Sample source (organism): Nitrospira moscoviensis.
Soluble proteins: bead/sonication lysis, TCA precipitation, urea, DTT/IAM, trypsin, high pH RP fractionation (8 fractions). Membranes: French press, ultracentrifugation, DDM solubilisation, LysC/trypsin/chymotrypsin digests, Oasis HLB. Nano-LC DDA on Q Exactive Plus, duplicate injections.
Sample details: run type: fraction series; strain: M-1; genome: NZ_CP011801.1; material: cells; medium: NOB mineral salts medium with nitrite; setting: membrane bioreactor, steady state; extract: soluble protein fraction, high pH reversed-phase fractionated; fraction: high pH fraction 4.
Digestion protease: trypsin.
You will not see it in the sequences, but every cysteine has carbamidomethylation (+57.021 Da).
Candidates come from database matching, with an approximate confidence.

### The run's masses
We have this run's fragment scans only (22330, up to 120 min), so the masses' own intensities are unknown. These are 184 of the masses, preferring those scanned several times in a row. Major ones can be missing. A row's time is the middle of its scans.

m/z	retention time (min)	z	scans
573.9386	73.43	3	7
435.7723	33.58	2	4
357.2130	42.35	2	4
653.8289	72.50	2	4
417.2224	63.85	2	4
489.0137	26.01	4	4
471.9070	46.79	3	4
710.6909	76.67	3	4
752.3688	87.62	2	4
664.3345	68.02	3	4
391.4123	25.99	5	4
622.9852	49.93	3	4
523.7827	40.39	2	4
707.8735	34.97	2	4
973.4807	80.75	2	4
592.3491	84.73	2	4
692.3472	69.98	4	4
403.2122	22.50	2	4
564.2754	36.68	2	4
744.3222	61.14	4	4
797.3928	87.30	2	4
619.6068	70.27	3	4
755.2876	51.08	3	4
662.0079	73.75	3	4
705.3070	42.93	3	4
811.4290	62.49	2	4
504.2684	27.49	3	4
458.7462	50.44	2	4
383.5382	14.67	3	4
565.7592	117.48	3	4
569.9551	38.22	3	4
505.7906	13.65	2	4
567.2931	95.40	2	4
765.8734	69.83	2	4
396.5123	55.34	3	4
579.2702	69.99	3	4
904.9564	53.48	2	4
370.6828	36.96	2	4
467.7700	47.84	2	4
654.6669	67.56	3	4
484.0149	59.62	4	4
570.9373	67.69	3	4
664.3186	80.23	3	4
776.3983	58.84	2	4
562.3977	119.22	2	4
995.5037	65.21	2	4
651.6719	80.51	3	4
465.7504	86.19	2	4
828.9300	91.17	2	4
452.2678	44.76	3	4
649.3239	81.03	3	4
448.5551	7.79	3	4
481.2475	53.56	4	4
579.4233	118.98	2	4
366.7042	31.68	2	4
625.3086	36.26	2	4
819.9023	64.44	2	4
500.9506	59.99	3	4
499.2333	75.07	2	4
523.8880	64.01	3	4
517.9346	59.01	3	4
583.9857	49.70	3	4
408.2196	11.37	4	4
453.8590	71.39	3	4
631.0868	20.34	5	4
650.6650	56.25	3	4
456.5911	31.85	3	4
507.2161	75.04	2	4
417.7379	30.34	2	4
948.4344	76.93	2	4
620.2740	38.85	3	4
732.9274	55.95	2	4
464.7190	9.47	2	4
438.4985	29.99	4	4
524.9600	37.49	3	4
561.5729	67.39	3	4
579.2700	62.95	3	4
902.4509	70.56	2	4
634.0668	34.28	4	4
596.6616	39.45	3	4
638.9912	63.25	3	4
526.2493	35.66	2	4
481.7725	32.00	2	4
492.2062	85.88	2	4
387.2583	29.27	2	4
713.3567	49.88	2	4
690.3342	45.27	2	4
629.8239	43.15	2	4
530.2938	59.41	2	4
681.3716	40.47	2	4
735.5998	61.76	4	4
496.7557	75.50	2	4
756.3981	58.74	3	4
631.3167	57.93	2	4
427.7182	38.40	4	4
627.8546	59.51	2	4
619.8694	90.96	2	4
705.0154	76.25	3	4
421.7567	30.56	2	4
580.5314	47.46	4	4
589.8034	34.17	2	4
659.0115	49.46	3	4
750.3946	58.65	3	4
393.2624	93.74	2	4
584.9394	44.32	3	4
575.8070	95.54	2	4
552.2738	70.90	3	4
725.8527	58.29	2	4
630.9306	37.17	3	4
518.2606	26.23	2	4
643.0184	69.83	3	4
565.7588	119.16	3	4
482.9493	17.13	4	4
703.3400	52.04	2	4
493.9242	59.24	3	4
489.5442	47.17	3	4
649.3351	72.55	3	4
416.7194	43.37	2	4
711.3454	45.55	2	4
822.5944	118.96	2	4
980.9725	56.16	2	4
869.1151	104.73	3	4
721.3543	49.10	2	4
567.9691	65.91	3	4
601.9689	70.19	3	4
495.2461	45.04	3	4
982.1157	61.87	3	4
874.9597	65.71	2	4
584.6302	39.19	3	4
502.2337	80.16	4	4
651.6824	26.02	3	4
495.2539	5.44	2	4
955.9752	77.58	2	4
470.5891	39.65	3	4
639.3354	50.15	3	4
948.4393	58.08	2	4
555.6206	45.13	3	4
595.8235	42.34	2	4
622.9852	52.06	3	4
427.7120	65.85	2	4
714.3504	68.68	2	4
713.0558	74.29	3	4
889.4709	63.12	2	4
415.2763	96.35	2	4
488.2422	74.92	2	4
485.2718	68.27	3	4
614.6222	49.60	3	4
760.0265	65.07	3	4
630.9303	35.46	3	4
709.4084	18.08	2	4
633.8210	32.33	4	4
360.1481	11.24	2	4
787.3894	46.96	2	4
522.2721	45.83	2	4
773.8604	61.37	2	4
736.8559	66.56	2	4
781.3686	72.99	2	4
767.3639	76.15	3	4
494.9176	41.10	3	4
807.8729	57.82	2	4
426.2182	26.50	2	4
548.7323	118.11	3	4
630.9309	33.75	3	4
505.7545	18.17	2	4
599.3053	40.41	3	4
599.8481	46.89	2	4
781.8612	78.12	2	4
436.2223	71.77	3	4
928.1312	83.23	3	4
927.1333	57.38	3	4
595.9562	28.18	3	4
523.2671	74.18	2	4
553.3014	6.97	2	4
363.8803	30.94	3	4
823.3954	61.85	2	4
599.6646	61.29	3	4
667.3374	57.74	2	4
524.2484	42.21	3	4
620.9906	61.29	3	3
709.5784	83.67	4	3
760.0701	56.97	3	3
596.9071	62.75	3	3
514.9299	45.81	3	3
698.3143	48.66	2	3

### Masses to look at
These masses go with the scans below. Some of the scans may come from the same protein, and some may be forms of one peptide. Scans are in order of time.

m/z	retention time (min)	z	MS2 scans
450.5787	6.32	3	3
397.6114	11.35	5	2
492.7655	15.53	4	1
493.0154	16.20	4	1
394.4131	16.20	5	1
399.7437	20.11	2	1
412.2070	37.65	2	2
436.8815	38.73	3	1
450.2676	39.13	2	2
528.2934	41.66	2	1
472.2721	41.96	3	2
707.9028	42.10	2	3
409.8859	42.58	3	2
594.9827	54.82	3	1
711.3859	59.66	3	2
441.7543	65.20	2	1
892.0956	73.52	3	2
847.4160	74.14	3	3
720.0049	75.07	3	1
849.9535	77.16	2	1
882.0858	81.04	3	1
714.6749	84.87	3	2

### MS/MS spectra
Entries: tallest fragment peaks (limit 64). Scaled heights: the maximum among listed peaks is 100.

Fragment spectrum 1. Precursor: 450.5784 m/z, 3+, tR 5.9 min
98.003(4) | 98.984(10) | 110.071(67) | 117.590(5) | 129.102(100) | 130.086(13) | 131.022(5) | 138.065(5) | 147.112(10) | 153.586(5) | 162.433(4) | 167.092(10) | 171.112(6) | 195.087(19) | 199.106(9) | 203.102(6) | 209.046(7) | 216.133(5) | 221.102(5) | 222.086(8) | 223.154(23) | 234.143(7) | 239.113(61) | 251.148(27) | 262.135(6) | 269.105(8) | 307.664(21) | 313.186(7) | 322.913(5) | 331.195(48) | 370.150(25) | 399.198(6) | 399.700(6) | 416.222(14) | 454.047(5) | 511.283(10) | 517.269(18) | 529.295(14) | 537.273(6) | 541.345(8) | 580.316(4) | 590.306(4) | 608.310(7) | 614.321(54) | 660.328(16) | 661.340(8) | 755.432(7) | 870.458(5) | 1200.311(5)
Peptide: HLTQGAKPTGPSR
How sure: high, 99%
Ion assignments:
416.22 → y4
517.27 → y5
614.32 → y6
307.66 → y6^2
251.15 → b2
537.27 → b5
608.31 → b6
399.20 → y4-NH3
590.31 → b6-H2O
223.15 → a2
580.32 → a6
110.07 → immonium H

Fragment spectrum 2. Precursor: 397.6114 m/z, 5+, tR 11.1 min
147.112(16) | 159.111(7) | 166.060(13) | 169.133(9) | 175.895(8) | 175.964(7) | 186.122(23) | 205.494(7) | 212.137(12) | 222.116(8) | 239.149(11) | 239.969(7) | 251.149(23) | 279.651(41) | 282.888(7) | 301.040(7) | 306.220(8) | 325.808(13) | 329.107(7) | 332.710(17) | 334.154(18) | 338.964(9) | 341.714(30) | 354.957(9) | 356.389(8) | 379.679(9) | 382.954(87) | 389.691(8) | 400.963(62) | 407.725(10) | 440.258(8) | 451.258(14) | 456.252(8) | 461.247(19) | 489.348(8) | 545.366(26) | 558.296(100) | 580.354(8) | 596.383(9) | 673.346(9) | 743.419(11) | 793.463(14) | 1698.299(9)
Peptide: M[Oxidation]KN[Deamidated]GSVVRPSPAGKPGGATR
How sure: medium, 80%
Ion assignments:
461.25 → y5
558.30 → y6
279.65 → y6^2
743.42 → y8
407.73 → y9^2
456.25 → y10^2
222.12 → y5-H2O^2
212.14 → b2-CH4SO
440.26 → VRPS internal

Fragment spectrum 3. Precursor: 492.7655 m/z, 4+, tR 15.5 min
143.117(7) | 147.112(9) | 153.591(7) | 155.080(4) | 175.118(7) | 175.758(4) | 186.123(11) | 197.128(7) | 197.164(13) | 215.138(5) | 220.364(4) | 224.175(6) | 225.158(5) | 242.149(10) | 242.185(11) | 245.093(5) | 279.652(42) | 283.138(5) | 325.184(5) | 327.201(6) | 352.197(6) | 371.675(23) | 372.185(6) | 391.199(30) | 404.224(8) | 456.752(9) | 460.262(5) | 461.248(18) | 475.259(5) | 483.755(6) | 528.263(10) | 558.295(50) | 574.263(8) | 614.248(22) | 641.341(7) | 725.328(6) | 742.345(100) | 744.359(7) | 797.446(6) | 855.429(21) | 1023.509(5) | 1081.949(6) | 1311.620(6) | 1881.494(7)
Peptide: MKN[Deamidated]GSVVRPSPAGKPGGATR
How sure: medium, 70%
Could also be: MKNGSVVRPSPAGKPGGATR picked at isotope +1 (very low, 20%)
Ion assignments for the leading candidate:
175.12 → y1
404.22 → y4
461.25 → y5
558.30 → y6
279.65 → y6^2
797.45 → y17^2
283.14 → PGGA internal

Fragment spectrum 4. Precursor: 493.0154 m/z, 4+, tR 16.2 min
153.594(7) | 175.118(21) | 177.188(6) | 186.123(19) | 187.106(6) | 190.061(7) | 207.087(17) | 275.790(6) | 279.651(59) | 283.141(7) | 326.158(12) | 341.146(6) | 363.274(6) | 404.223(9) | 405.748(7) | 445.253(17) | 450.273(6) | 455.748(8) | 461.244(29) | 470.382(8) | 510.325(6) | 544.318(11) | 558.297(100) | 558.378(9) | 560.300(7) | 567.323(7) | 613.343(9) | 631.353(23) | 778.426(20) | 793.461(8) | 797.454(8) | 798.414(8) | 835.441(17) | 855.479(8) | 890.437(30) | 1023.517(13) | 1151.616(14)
Peptide: MKN[Deamidated]GSVVRPSPAGKPGGATR picked at isotope +1
How sure: fairly high, 90%
Ion assignments:
175.12 → y1
404.22 → y4
461.24 → y5
558.30 → y6
279.65 → y6^2
186.12 → GK internal
187.11 → SV internal

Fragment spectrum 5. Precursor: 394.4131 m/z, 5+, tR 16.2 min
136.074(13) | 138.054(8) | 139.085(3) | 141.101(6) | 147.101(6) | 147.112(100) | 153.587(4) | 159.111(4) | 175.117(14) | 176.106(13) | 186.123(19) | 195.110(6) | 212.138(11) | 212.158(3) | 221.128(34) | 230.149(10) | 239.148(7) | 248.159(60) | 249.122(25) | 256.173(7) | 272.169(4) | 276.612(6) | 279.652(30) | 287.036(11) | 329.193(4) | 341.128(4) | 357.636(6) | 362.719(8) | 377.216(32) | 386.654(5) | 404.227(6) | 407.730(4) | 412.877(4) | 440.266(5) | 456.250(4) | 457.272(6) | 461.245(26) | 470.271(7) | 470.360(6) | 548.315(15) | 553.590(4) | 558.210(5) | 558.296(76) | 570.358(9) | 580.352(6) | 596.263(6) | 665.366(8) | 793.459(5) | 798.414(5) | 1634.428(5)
Peptide: MKN[Deamidated]GSVVRPSPAGKPGGATR
How sure: fairly high, 90%
Ion assignments:
175.12 → y1
404.23 → y4
461.25 → y5
558.30 → y6
279.65 → y6^2
407.73 → y9^2
456.25 → y10^2
329.19 → y3-H2O

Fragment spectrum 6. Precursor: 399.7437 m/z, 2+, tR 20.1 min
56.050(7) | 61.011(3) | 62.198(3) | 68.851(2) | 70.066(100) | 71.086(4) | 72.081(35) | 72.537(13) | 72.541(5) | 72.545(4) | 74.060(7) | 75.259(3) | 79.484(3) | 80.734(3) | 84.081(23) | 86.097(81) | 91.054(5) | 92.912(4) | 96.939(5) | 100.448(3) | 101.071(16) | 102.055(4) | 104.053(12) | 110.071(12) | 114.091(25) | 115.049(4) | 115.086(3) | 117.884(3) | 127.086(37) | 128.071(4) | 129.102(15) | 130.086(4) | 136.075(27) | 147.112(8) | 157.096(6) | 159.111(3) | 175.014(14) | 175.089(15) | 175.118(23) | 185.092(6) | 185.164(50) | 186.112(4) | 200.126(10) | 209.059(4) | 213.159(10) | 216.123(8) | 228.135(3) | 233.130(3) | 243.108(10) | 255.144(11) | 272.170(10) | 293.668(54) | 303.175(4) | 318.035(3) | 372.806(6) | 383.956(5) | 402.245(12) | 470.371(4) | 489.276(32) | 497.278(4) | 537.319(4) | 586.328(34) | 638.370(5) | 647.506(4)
Peptide: LVPSVQR
How sure: fairly high, 95%
Ion assignments:
175.12 → y1
303.18 → y2
402.25 → y3
489.28 → y4
586.33 → y5
293.67 → y5^2
213.16 → b2
185.16 → a2
157.10 → PS-CO internal
185.09 → PS internal
228.14 → VQ internal
70.07 → immonium P
72.08 → immonium V
86.10 → immonium L/I
101.07 → immonium Q

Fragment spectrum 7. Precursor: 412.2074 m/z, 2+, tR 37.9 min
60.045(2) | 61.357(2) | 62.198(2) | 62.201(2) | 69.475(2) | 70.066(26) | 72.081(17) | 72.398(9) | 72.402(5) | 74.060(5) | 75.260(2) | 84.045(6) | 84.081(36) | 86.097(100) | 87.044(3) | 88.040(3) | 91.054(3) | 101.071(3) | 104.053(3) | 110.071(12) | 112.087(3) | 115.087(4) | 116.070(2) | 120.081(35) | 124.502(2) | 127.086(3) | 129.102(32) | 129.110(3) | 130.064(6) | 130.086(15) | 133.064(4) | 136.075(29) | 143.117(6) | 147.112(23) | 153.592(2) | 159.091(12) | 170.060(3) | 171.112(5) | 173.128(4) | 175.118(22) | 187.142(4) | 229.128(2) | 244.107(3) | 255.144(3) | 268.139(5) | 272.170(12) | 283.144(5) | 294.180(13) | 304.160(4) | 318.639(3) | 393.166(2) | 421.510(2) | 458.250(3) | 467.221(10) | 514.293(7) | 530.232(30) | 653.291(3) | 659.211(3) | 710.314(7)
Peptide: unassigned

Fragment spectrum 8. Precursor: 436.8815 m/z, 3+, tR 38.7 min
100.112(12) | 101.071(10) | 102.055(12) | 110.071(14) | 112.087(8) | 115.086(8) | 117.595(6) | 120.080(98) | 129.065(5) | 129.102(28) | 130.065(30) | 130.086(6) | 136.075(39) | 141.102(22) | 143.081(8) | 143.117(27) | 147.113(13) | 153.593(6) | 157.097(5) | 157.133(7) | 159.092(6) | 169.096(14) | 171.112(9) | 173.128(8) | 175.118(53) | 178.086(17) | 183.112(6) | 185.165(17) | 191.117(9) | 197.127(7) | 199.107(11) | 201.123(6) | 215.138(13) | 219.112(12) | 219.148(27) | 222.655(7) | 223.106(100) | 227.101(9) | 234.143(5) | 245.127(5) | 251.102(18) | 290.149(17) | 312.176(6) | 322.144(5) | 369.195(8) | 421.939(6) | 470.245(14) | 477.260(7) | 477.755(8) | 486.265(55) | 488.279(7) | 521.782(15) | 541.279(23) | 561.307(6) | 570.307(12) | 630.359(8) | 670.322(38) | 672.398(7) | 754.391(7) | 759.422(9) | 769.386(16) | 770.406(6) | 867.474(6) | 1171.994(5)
Peptide: SYAAFVEATGHR
How sure: high, 99%
Ion assignments:
175.12 → y1
312.18 → y2
369.20 → y3
470.25 → y4
541.28 → y5
670.32 → y6
769.39 → y7
251.10 → b2
223.11 → a2
115.09 → AA-CO internal
143.08 → AA internal
191.12 → AF-CO internal
219.11 → AF internal
290.15 → AAF internal
102.06 → immonium E
110.07 → immonium H
112.09 → immonium R-NH3
120.08 → immonium F
136.08 → immonium Y

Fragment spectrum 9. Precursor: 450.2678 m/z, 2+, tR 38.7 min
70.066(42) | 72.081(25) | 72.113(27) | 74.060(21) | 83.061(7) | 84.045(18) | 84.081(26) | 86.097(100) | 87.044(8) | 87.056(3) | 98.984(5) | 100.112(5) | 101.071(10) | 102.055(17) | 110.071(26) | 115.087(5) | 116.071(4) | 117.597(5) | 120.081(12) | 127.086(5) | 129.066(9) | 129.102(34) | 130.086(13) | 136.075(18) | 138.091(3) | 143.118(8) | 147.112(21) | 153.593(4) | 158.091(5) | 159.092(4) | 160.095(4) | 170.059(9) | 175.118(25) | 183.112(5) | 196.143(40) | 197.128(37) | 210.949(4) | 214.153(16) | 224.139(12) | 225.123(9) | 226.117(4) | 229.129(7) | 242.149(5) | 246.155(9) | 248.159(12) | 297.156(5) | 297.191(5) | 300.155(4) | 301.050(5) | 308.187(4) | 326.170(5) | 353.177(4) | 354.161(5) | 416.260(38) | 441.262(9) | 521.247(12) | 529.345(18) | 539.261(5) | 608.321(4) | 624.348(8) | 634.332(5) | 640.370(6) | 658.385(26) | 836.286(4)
Peptide: QIELGIAR
How sure: high, 99%
Ion assignments:
175.12 → y1
246.16 → y2
416.26 → y4
529.35 → y5
658.39 → y6
242.15 → b2
158.09 → y1-NH3
229.13 → y2-NH3
640.37 → y6-H2O
224.14 → b2-H2O
225.12 → b2-NH3
353.18 → b3-H2O
354.16 → b3-NH3
101.07 → a1
214.15 → a2
441.26 → prec-H2O^2
300.16 → ELG internal
84.05 → immonium E-H2O
86.10 → immonium L/I
102.06 → immonium E

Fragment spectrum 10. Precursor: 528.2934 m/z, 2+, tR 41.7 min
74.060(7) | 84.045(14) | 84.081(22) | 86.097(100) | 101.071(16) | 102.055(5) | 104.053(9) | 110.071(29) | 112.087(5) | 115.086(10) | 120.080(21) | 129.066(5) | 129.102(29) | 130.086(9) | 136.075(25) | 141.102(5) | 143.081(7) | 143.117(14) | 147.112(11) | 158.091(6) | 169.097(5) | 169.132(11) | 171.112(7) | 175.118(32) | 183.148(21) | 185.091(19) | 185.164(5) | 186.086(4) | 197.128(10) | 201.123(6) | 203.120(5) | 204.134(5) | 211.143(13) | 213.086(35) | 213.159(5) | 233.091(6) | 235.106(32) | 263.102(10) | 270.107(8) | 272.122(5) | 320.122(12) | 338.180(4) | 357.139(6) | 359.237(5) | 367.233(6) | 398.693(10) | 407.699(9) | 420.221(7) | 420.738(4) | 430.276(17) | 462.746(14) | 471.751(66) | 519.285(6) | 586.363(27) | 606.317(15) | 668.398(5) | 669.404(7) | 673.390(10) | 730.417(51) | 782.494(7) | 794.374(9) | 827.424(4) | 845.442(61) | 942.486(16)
Peptide: LPDGSGVAALR
How sure: high, 99%
Ion assignments:
175.12 → y1
359.24 → y3
430.28 → y4
586.36 → y6
673.39 → y7
730.42 → y8
845.44 → y9
942.49 → y10
471.75 → y10^2
211.14 → b2
158.09 → y1-NH3
827.42 → y9-H2O
462.75 → y10-H2O^2
183.15 → a2
519.29 → prec-H2O^2
115.09 → AA-CO internal
143.08 → AA internal
143.12 → VA-CO internal
171.11 → VA internal
185.09 → PD-CO internal
213.09 → PD internal
270.11 → PDG internal
357.14 → PDGS internal
86.10 → immonium L/I
112.09 → immonium R-NH3

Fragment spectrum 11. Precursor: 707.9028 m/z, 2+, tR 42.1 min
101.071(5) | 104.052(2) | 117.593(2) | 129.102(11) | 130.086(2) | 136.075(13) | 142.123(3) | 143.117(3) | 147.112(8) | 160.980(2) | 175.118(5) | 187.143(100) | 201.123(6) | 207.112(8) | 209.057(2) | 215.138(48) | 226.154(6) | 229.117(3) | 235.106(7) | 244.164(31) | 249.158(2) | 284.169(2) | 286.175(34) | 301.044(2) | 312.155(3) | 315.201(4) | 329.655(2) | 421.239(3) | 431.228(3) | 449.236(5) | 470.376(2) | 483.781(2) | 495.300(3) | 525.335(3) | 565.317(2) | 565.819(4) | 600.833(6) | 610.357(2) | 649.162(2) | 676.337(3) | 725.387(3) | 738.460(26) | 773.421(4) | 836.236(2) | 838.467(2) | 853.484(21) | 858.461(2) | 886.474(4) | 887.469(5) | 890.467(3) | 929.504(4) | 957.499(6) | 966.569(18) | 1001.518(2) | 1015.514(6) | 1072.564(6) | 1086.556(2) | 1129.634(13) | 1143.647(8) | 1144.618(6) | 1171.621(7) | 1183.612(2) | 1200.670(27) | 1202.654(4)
Peptide: TIAYIDGRPLAPK
How sure: high, 99%
Ion assignments:
147.11 → y1
244.16 → y2
315.20 → y3
525.34 → y5
738.46 → y7
853.48 → y8
966.57 → y9
483.78 → y9^2
1129.63 → y10
565.32 → y10^2
1200.67 → y11
600.83 → y11^2
215.14 → b2
286.18 → b3
449.24 → b4
890.47 → b8
129.10 → y1-H2O
130.09 → y1-NH3
226.15 → y2-H2O
431.23 → b4-H2O
187.14 → a2
421.24 → a4
201.12 → ID-CO internal
207.11 → AY-CO internal
229.12 → ID internal
235.11 → AY internal
136.08 → immonium Y

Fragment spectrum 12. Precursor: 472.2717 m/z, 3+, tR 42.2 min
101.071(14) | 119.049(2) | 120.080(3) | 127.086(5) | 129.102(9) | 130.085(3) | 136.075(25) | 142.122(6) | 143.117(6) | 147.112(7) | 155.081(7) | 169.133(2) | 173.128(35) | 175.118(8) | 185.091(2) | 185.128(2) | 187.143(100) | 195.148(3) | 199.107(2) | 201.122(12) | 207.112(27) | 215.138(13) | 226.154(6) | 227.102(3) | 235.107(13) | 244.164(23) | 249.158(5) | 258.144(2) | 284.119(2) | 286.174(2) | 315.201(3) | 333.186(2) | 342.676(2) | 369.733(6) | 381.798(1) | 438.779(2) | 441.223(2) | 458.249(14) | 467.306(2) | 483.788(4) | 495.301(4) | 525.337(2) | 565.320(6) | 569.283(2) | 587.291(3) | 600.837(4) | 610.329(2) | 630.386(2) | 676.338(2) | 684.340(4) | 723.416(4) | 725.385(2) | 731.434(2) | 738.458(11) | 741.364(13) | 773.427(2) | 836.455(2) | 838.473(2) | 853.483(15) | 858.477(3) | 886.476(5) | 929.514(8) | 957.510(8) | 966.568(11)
Same neutral mass as scan 11, at another charge and at about the same time. Recurring here: that scan's y3, y5, y7, y8, y9, y9^2, y10^2 and y11^2.
Peptide: TIAYIDGRPLAPK
How sure: high, 99%
Ion assignments:
147.11 → y1
244.16 → y2
315.20 → y3
525.34 → y5
738.46 → y7
369.73 → y7^2
853.48 → y8
966.57 → y9
483.79 → y9^2
565.32 → y10^2
600.84 → y11^2
215.14 → b2
286.17 → b3
129.10 → y1-H2O
130.09 → y1-NH3
226.15 → y2-H2O
836.46 → y8-NH3
187.14 → a2
185.13 → IA internal
207.11 → AY-CO internal
235.11 → AY internal
136.08 → immonium Y

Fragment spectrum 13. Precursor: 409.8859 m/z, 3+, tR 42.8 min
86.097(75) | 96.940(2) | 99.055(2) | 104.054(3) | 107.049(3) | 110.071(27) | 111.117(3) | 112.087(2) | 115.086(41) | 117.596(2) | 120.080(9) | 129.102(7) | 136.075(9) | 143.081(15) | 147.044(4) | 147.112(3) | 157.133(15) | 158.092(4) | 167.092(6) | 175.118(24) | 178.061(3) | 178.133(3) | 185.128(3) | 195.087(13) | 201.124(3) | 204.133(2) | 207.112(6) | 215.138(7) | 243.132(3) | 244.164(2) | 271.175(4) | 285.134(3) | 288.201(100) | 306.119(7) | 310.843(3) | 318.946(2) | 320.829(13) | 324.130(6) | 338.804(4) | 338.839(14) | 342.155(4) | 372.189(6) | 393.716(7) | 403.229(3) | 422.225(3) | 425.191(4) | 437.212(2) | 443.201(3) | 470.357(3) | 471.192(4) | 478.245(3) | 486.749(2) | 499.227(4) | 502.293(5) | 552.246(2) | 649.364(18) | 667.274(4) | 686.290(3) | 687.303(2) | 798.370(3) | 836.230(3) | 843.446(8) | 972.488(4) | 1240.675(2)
Peptide: AAIEGHFVDIR
How sure: high, 99%
Ion assignments:
175.12 → y1
288.20 → y2
403.23 → y3
502.29 → y4
649.36 → y5
393.72 → y6^2
843.45 → y7
422.23 → y7^2
972.49 → y8
486.75 → y8^2
143.08 → b2
158.09 → y1-NH3
271.18 → y2-NH3
115.09 → a2
157.13 → AI-CO internal
167.09 → GH-CO internal
185.13 → AI internal
195.09 → GH internal
215.14 → IE-CO internal
243.13 → IE internal
285.13 → HF internal
306.12 → EGH-H2O internal
324.13 → EGH internal
342.16 → GHF internal
437.21 → IEGH internal
499.23 → HFVD internal
86.10 → immonium L/I
110.07 → immonium H
112.09 → immonium R-NH3
120.08 → immonium F

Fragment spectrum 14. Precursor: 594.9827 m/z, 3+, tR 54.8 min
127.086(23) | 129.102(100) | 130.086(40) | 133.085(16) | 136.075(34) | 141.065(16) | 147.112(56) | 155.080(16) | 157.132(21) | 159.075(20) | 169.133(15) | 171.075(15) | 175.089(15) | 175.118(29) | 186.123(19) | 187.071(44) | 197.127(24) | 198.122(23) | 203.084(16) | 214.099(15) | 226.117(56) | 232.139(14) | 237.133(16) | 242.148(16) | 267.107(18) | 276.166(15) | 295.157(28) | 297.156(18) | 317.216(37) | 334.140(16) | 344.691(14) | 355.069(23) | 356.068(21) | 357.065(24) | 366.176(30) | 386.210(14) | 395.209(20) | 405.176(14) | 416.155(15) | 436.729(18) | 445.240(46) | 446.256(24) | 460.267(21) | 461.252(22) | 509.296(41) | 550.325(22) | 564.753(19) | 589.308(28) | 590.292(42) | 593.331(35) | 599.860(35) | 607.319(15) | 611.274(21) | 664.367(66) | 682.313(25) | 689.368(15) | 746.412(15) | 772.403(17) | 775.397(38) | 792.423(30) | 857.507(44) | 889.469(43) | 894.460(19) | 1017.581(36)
Peptide: QLVHEVTSPQAFEGLK
How sure: high, 99%
Ion assignments:
147.11 → y1
317.22 → y3
446.26 → y4
593.33 → y5
664.37 → y6
792.42 → y7
889.47 → y8
445.24 → y8^2
242.15 → b2
607.32 → b5
894.46 → b8
129.10 → y1-H2O
130.09 → y1-NH3
775.40 → y7-NH3
436.73 → y8-NH3^2
460.27 → b4-H2O
461.25 → b4-NH3
590.29 → b5-NH3
295.16 → b5-H2O^2
689.37 → b6-NH3
344.69 → b6-H2O^2
395.21 → b7-H2O^2
589.31 → prec-NH3^3
297.16 → PQA internal
334.14 → FEG internal
366.18 → VHE internal
405.18 → AFEG internal

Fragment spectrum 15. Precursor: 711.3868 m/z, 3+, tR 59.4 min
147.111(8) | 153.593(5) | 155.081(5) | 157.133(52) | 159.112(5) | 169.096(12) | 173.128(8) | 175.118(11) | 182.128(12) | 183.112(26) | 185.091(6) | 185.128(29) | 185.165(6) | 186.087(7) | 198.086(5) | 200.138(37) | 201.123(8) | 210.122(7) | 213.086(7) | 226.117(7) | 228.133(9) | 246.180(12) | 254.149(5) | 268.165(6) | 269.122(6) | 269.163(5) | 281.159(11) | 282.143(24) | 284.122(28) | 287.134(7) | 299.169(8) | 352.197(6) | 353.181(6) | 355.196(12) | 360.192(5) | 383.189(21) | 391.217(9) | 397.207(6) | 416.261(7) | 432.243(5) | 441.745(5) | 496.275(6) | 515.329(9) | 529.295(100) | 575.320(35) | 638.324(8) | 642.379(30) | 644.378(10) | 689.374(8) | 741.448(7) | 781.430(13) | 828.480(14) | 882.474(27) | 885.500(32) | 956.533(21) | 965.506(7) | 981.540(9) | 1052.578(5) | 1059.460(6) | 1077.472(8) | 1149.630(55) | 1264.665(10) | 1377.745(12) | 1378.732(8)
Peptide: QVAAGQTVLDPAVTHEVLQR
How sure: high, 99%
Ion assignments:
175.12 → y1
416.26 → y3
515.33 → y4
644.38 → y5
781.43 → y6
391.22 → y6^2
882.47 → y7
441.75 → y7^2
981.54 → y8
1052.58 → y9
1149.63 → y10
575.32 → y10^2
1264.67 → y11
1377.75 → y12
689.37 → y12^2
228.13 → b2
299.17 → b3
210.12 → b2-H2O
281.16 → b3-H2O
282.14 → b3-NH3
352.20 → b4-H2O
353.18 → b4-NH3
638.32 → b7-H2O
965.51 → b10-H2O
200.14 → a2
268.17 → PAV internal
269.12 → GQT-H2O internal
284.12 → DPA internal
287.13 → GQT internal
383.19 → DPAV internal
397.21 → LDPA internal

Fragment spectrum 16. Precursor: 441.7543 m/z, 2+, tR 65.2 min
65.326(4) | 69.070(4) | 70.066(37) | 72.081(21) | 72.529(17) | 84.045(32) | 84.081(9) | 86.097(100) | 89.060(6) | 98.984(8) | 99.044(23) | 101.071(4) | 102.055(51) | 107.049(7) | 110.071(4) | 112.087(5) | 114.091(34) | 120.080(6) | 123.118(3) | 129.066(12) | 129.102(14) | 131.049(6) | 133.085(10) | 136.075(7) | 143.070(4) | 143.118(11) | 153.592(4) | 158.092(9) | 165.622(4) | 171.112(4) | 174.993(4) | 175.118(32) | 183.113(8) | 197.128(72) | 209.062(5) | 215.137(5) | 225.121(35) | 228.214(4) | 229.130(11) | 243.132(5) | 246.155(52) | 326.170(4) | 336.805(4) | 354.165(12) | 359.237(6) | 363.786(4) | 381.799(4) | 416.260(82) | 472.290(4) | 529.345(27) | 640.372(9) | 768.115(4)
Relative to scan 9, the neutral mass is about 17.03 Da lighter. The peaks in common include scan 9's y1, y2, y4 and y5. Moved by the same mass: that scan's b2 to 225.12.
Peptide: [Gln->pyro-Glu]-QIELGIAR
How sure: high, 99%
Ion assignments:
175.12 → y1
246.16 → y2
359.24 → y3
416.26 → y4
529.35 → y5
225.12 → b2
354.17 → b3
158.09 → y1-NH3
229.13 → y2-NH3
640.37 → y6-H2O
84.05 → a1
197.13 → a2
326.17 → a3
143.12 → LG-CO internal
171.11 → LG internal
215.14 → IE-CO internal
243.13 → IE internal
86.10 → immonium L/I
101.07 → immonium Q
102.06 → immonium E
112.09 → immonium R-NH3

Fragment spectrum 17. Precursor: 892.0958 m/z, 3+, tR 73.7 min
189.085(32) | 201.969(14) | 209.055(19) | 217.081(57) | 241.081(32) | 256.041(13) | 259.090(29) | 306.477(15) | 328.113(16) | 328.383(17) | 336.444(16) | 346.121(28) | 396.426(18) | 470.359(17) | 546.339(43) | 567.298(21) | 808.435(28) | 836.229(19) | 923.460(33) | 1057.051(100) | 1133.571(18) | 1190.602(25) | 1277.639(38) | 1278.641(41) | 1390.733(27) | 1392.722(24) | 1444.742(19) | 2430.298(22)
Peptide: SEEESPPNTDVVLSGPIDFDAATKR
How sure: fairly high, 90%
Ion assignments:
546.34 → y5
808.44 → y7
923.46 → y8
567.30 → y10^2
1190.60 → y11
1277.64 → y12
1390.73 → y13
1057.05 → y20^2
217.08 → b2
346.12 → b3
328.11 → b3-H2O
189.09 → a2
241.08 → EE-H2O internal
259.09 → EE internal
1278.64 → y12 iso1

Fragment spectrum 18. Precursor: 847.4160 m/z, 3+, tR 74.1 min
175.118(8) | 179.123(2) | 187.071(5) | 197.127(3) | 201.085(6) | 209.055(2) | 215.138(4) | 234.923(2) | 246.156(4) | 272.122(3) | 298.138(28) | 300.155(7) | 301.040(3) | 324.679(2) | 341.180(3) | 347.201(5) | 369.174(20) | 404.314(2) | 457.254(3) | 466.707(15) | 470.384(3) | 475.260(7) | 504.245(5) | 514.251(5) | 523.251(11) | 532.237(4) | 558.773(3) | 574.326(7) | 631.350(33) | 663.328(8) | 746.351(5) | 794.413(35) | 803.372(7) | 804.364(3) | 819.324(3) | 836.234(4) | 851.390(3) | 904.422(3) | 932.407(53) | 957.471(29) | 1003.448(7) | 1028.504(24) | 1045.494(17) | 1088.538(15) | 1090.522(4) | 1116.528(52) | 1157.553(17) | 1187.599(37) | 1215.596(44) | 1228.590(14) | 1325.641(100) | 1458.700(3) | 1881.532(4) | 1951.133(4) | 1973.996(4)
Peptide: IERDTMGELAVPAEAYYGVQTAR
How sure: high, 99%
Ion assignments:
175.12 → y1
246.16 → y2
347.20 → y3
475.26 → y4
574.33 → y5
631.35 → y6
794.41 → y7
957.47 → y8
1028.50 → y9
1157.55 → y10
1228.59 → y11
1325.64 → y12
663.33 → y12^2
746.35 → b6
803.37 → b7
932.41 → b8
466.71 → b8^2
1045.49 → b9
523.25 → b9^2
1116.53 → b10
558.77 → b10^2
1215.60 → b11
457.25 → y4-H2O
514.25 → b9-H2O^2
1088.54 → b20-H2O^2
215.14 → a2
1187.60 → a11
187.07 → GE internal
197.13 → VP internal
201.09 → AE internal
272.12 → AEA internal
298.14 → PAE internal
300.16 → GEL internal
369.17 → PAEA internal
532.24 → PAEAY internal

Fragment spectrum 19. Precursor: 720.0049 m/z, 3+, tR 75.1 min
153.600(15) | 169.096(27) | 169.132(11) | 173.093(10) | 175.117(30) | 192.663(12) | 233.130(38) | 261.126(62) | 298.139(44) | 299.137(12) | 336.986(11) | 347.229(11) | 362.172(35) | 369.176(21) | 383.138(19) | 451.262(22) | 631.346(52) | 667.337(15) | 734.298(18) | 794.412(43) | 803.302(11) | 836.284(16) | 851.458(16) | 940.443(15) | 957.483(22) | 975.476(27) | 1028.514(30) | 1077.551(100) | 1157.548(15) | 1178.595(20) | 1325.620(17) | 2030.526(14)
Compared with scan 18, this peptide measures about 382.23 Da lighter. Recurring here: that scan's y1, y6, y7, y8, y9, y10 and y12. Moved by the same mass: that scan's b10 to 734.30 (b7 here).
Peptide: DTM[Oxidation]GELAVPAEAYYGVQTAR
How sure: fairly high, 90%
Ion assignments:
175.12 → y1
631.35 → y6
794.41 → y7
957.48 → y8
1028.51 → y9
1157.55 → y10
1325.62 → y12
734.30 → b7
940.44 → y8-NH3
298.14 → PAE internal
369.18 → PAEA internal

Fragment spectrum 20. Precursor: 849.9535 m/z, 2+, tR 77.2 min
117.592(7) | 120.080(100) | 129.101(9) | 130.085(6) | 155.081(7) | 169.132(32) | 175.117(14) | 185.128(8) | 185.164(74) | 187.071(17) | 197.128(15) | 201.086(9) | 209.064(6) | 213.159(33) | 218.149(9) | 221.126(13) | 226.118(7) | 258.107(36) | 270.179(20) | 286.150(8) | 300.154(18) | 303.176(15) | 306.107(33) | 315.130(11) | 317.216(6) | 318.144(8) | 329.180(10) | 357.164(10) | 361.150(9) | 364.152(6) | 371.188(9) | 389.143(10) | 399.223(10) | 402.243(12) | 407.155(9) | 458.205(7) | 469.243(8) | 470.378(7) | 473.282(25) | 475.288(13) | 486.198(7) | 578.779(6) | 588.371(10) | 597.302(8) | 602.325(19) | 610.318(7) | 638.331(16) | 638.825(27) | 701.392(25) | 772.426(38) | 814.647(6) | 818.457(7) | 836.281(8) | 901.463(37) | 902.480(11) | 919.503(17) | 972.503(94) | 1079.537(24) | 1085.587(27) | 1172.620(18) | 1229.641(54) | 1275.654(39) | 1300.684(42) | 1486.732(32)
Peptide: VIGEAGSIAEAVEAVQR
How sure: high, 99%
Ion assignments:
175.12 → y1
303.18 → y2
402.24 → y3
473.28 → y4
602.33 → y5
701.39 → y6
772.43 → y7
901.46 → y8
972.50 → y9
1085.59 → y10
1172.62 → y11
1229.64 → y12
1300.68 → y13
1486.73 → y15
213.16 → b2
270.18 → b3
399.22 → b4
286.15 → y2-NH3
185.16 → a2
185.13 → IA internal
187.07 → GE internal
201.09 → EA internal
258.11 → GEA internal
300.15 → IGE internal
315.13 → GEAG internal
329.18 → AGSI internal
371.19 → IGEA internal

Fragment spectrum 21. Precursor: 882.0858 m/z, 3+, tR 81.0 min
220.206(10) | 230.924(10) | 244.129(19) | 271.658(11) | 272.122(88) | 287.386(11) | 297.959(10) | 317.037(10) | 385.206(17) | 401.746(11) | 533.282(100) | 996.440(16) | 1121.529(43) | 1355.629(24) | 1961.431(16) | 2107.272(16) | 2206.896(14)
Peptide: DGVILGPYEDSAAPHPTQFDPNFR picked at isotope +1
How sure: fairly high, 90%
Ion assignments:
533.28 → y4
1121.53 → y9
1355.63 → y11
996.44 → y17^2
272.12 → b3
385.21 → b4
244.13 → a3

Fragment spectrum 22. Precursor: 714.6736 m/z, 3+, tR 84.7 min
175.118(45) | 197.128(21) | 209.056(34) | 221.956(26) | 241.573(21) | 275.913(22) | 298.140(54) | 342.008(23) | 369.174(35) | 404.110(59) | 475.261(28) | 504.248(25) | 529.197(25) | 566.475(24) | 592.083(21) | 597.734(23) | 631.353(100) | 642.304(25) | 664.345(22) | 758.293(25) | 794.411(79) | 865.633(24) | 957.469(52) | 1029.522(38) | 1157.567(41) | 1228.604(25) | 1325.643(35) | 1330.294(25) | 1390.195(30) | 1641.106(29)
Relative to scan 19, the neutral mass is about 15.99 Da lighter. Shared peaks include that scan's y1, y6, y7, y8, y10 and y12.
Peptide: DTMGELAVPAEAYYGVQTAR
How sure: fairly high, 90%
Ion assignments:
175.12 → y1
475.26 → y4
631.35 → y6
794.41 → y7
957.47 → y8
1157.57 → y10
1228.60 → y11
1325.64 → y12
298.14 → PAE internal
369.17 → PAEA internal

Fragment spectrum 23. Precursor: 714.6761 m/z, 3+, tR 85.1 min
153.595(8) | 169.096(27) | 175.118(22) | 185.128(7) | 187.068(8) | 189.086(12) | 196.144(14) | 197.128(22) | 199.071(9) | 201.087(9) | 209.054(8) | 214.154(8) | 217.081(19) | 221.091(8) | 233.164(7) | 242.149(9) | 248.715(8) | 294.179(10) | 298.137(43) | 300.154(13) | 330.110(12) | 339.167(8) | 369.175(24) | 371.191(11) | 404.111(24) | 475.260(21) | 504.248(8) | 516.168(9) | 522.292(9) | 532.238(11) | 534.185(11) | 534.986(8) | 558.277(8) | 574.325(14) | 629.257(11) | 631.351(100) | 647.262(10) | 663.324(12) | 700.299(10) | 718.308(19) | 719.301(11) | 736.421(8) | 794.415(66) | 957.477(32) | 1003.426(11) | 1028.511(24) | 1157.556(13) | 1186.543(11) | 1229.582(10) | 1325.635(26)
Same precursor as scan 22 and at about the same time. Recurring here: that scan's y1, y4, y6, y7, y8, y10 and y12.
Peptide: DTMGELAVPAEAYYGVQTAR
How sure: high, 99%
Ion assignments:
175.12 → y1
475.26 → y4
574.33 → y5
631.35 → y6
794.42 → y7
957.48 → y8
1028.51 → y9
1157.56 → y10
1325.64 → y12
663.32 → y12^2
217.08 → b2
534.19 → b5
647.26 → b6
718.31 → b7
199.07 → b2-H2O
330.11 → b3-H2O
516.17 → b5-H2O
629.26 → b6-H2O
700.30 → b7-H2O
189.09 → a2
169.10 → PA internal
185.13 → LA internal
187.07 → GE internal
197.13 → VP internal
201.09 → AE internal
221.09 → YG internal
298.14 → PAE internal
300.15 → GEL internal
369.18 → PAEA internal
371.19 → GELA internal
532.24 → PAEAY internal

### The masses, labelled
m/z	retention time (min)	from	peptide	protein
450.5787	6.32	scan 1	HLTQGAKPTGPSR	rpoZ
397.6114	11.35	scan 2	M[Oxidation]KN[Deamidated]GSVVRPSPAGKPGGATR (uncertain)	fumC, if the peptide is right
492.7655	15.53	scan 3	MKN[Deamidated]GSVVRPSPAGKPGGATR (uncertain)	fumC
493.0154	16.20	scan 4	MKN[Deamidated]GSVVRPSPAGKPGGATR picked at isotope +1	fumC
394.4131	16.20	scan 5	MKN[Deamidated]GSVVRPSPAGKPGGATR	fumC
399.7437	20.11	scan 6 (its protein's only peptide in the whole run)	LVPSVQR	histidine kinase (A0A0K2G6M1) (rests on one peptide)
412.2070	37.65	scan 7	no label	-
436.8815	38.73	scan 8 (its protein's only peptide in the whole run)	SYAAFVEATGHR	Sulfatase-modifying factor enzyme-like domain-containing protein (A0A0K2GCW0) (rests on one peptide)
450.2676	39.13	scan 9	QIELGIAR	fumC
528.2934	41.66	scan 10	LPDGSGVAALR	devR
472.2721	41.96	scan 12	TIAYIDGRPLAPK	leuC
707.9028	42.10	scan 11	TIAYIDGRPLAPK	leuC
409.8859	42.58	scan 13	AAIEGHFVDIR	leuC
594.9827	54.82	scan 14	QLVHEVTSPQAFEGLK	leuC
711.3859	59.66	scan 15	QVAAGQTVLDPAVTHEVLQR	devR
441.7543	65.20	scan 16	[Gln->pyro-Glu]-QIELGIAR	fumC
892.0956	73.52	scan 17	SEEESPPNTDVVLSGPIDFDAATKR	cysNC
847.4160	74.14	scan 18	IERDTMGELAVPAEAYYGVQTAR	fumC
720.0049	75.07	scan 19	DTM[Oxidation]GELAVPAEAYYGVQTAR	fumC
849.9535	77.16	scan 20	VIGEAGSIAEAVEAVQR	devR
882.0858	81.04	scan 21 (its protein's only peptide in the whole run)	DGVILGPYEDSAAPHPTQFDPNFR picked at isotope +1	Putative pentaheme cytochrome c (A0A0K2GGB1) (rests on one peptide)
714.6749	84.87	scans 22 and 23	DTMGELAVPAEAYYGVQTAR	fumC

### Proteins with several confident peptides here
- Scans 3, 4, 5, 9, 16, 18, 19, 22 and 23: 4 peptides of Fumarate hydratase class II (fumC, A0A0K2GC26). These scans cover residues 1-43 and 221-228 of its 485 residues. Scan 2 may belong here too.
- Scans 10, 15 and 20: 3 peptides of Transcriptional regulatory protein DevR (DosR) (devR, A0A0K2GH63). These scans cover residues 36-52, 64-74 and 124-143 of its 219 residues.
- Scans 11, 12, 13 and 14: 3 peptides of 3-isopropylmalate dehydratase large subunit (leuC, A0A0K2GK01). These scans cover residues 31-46, 240-252 and 454-464 of its 467 residues.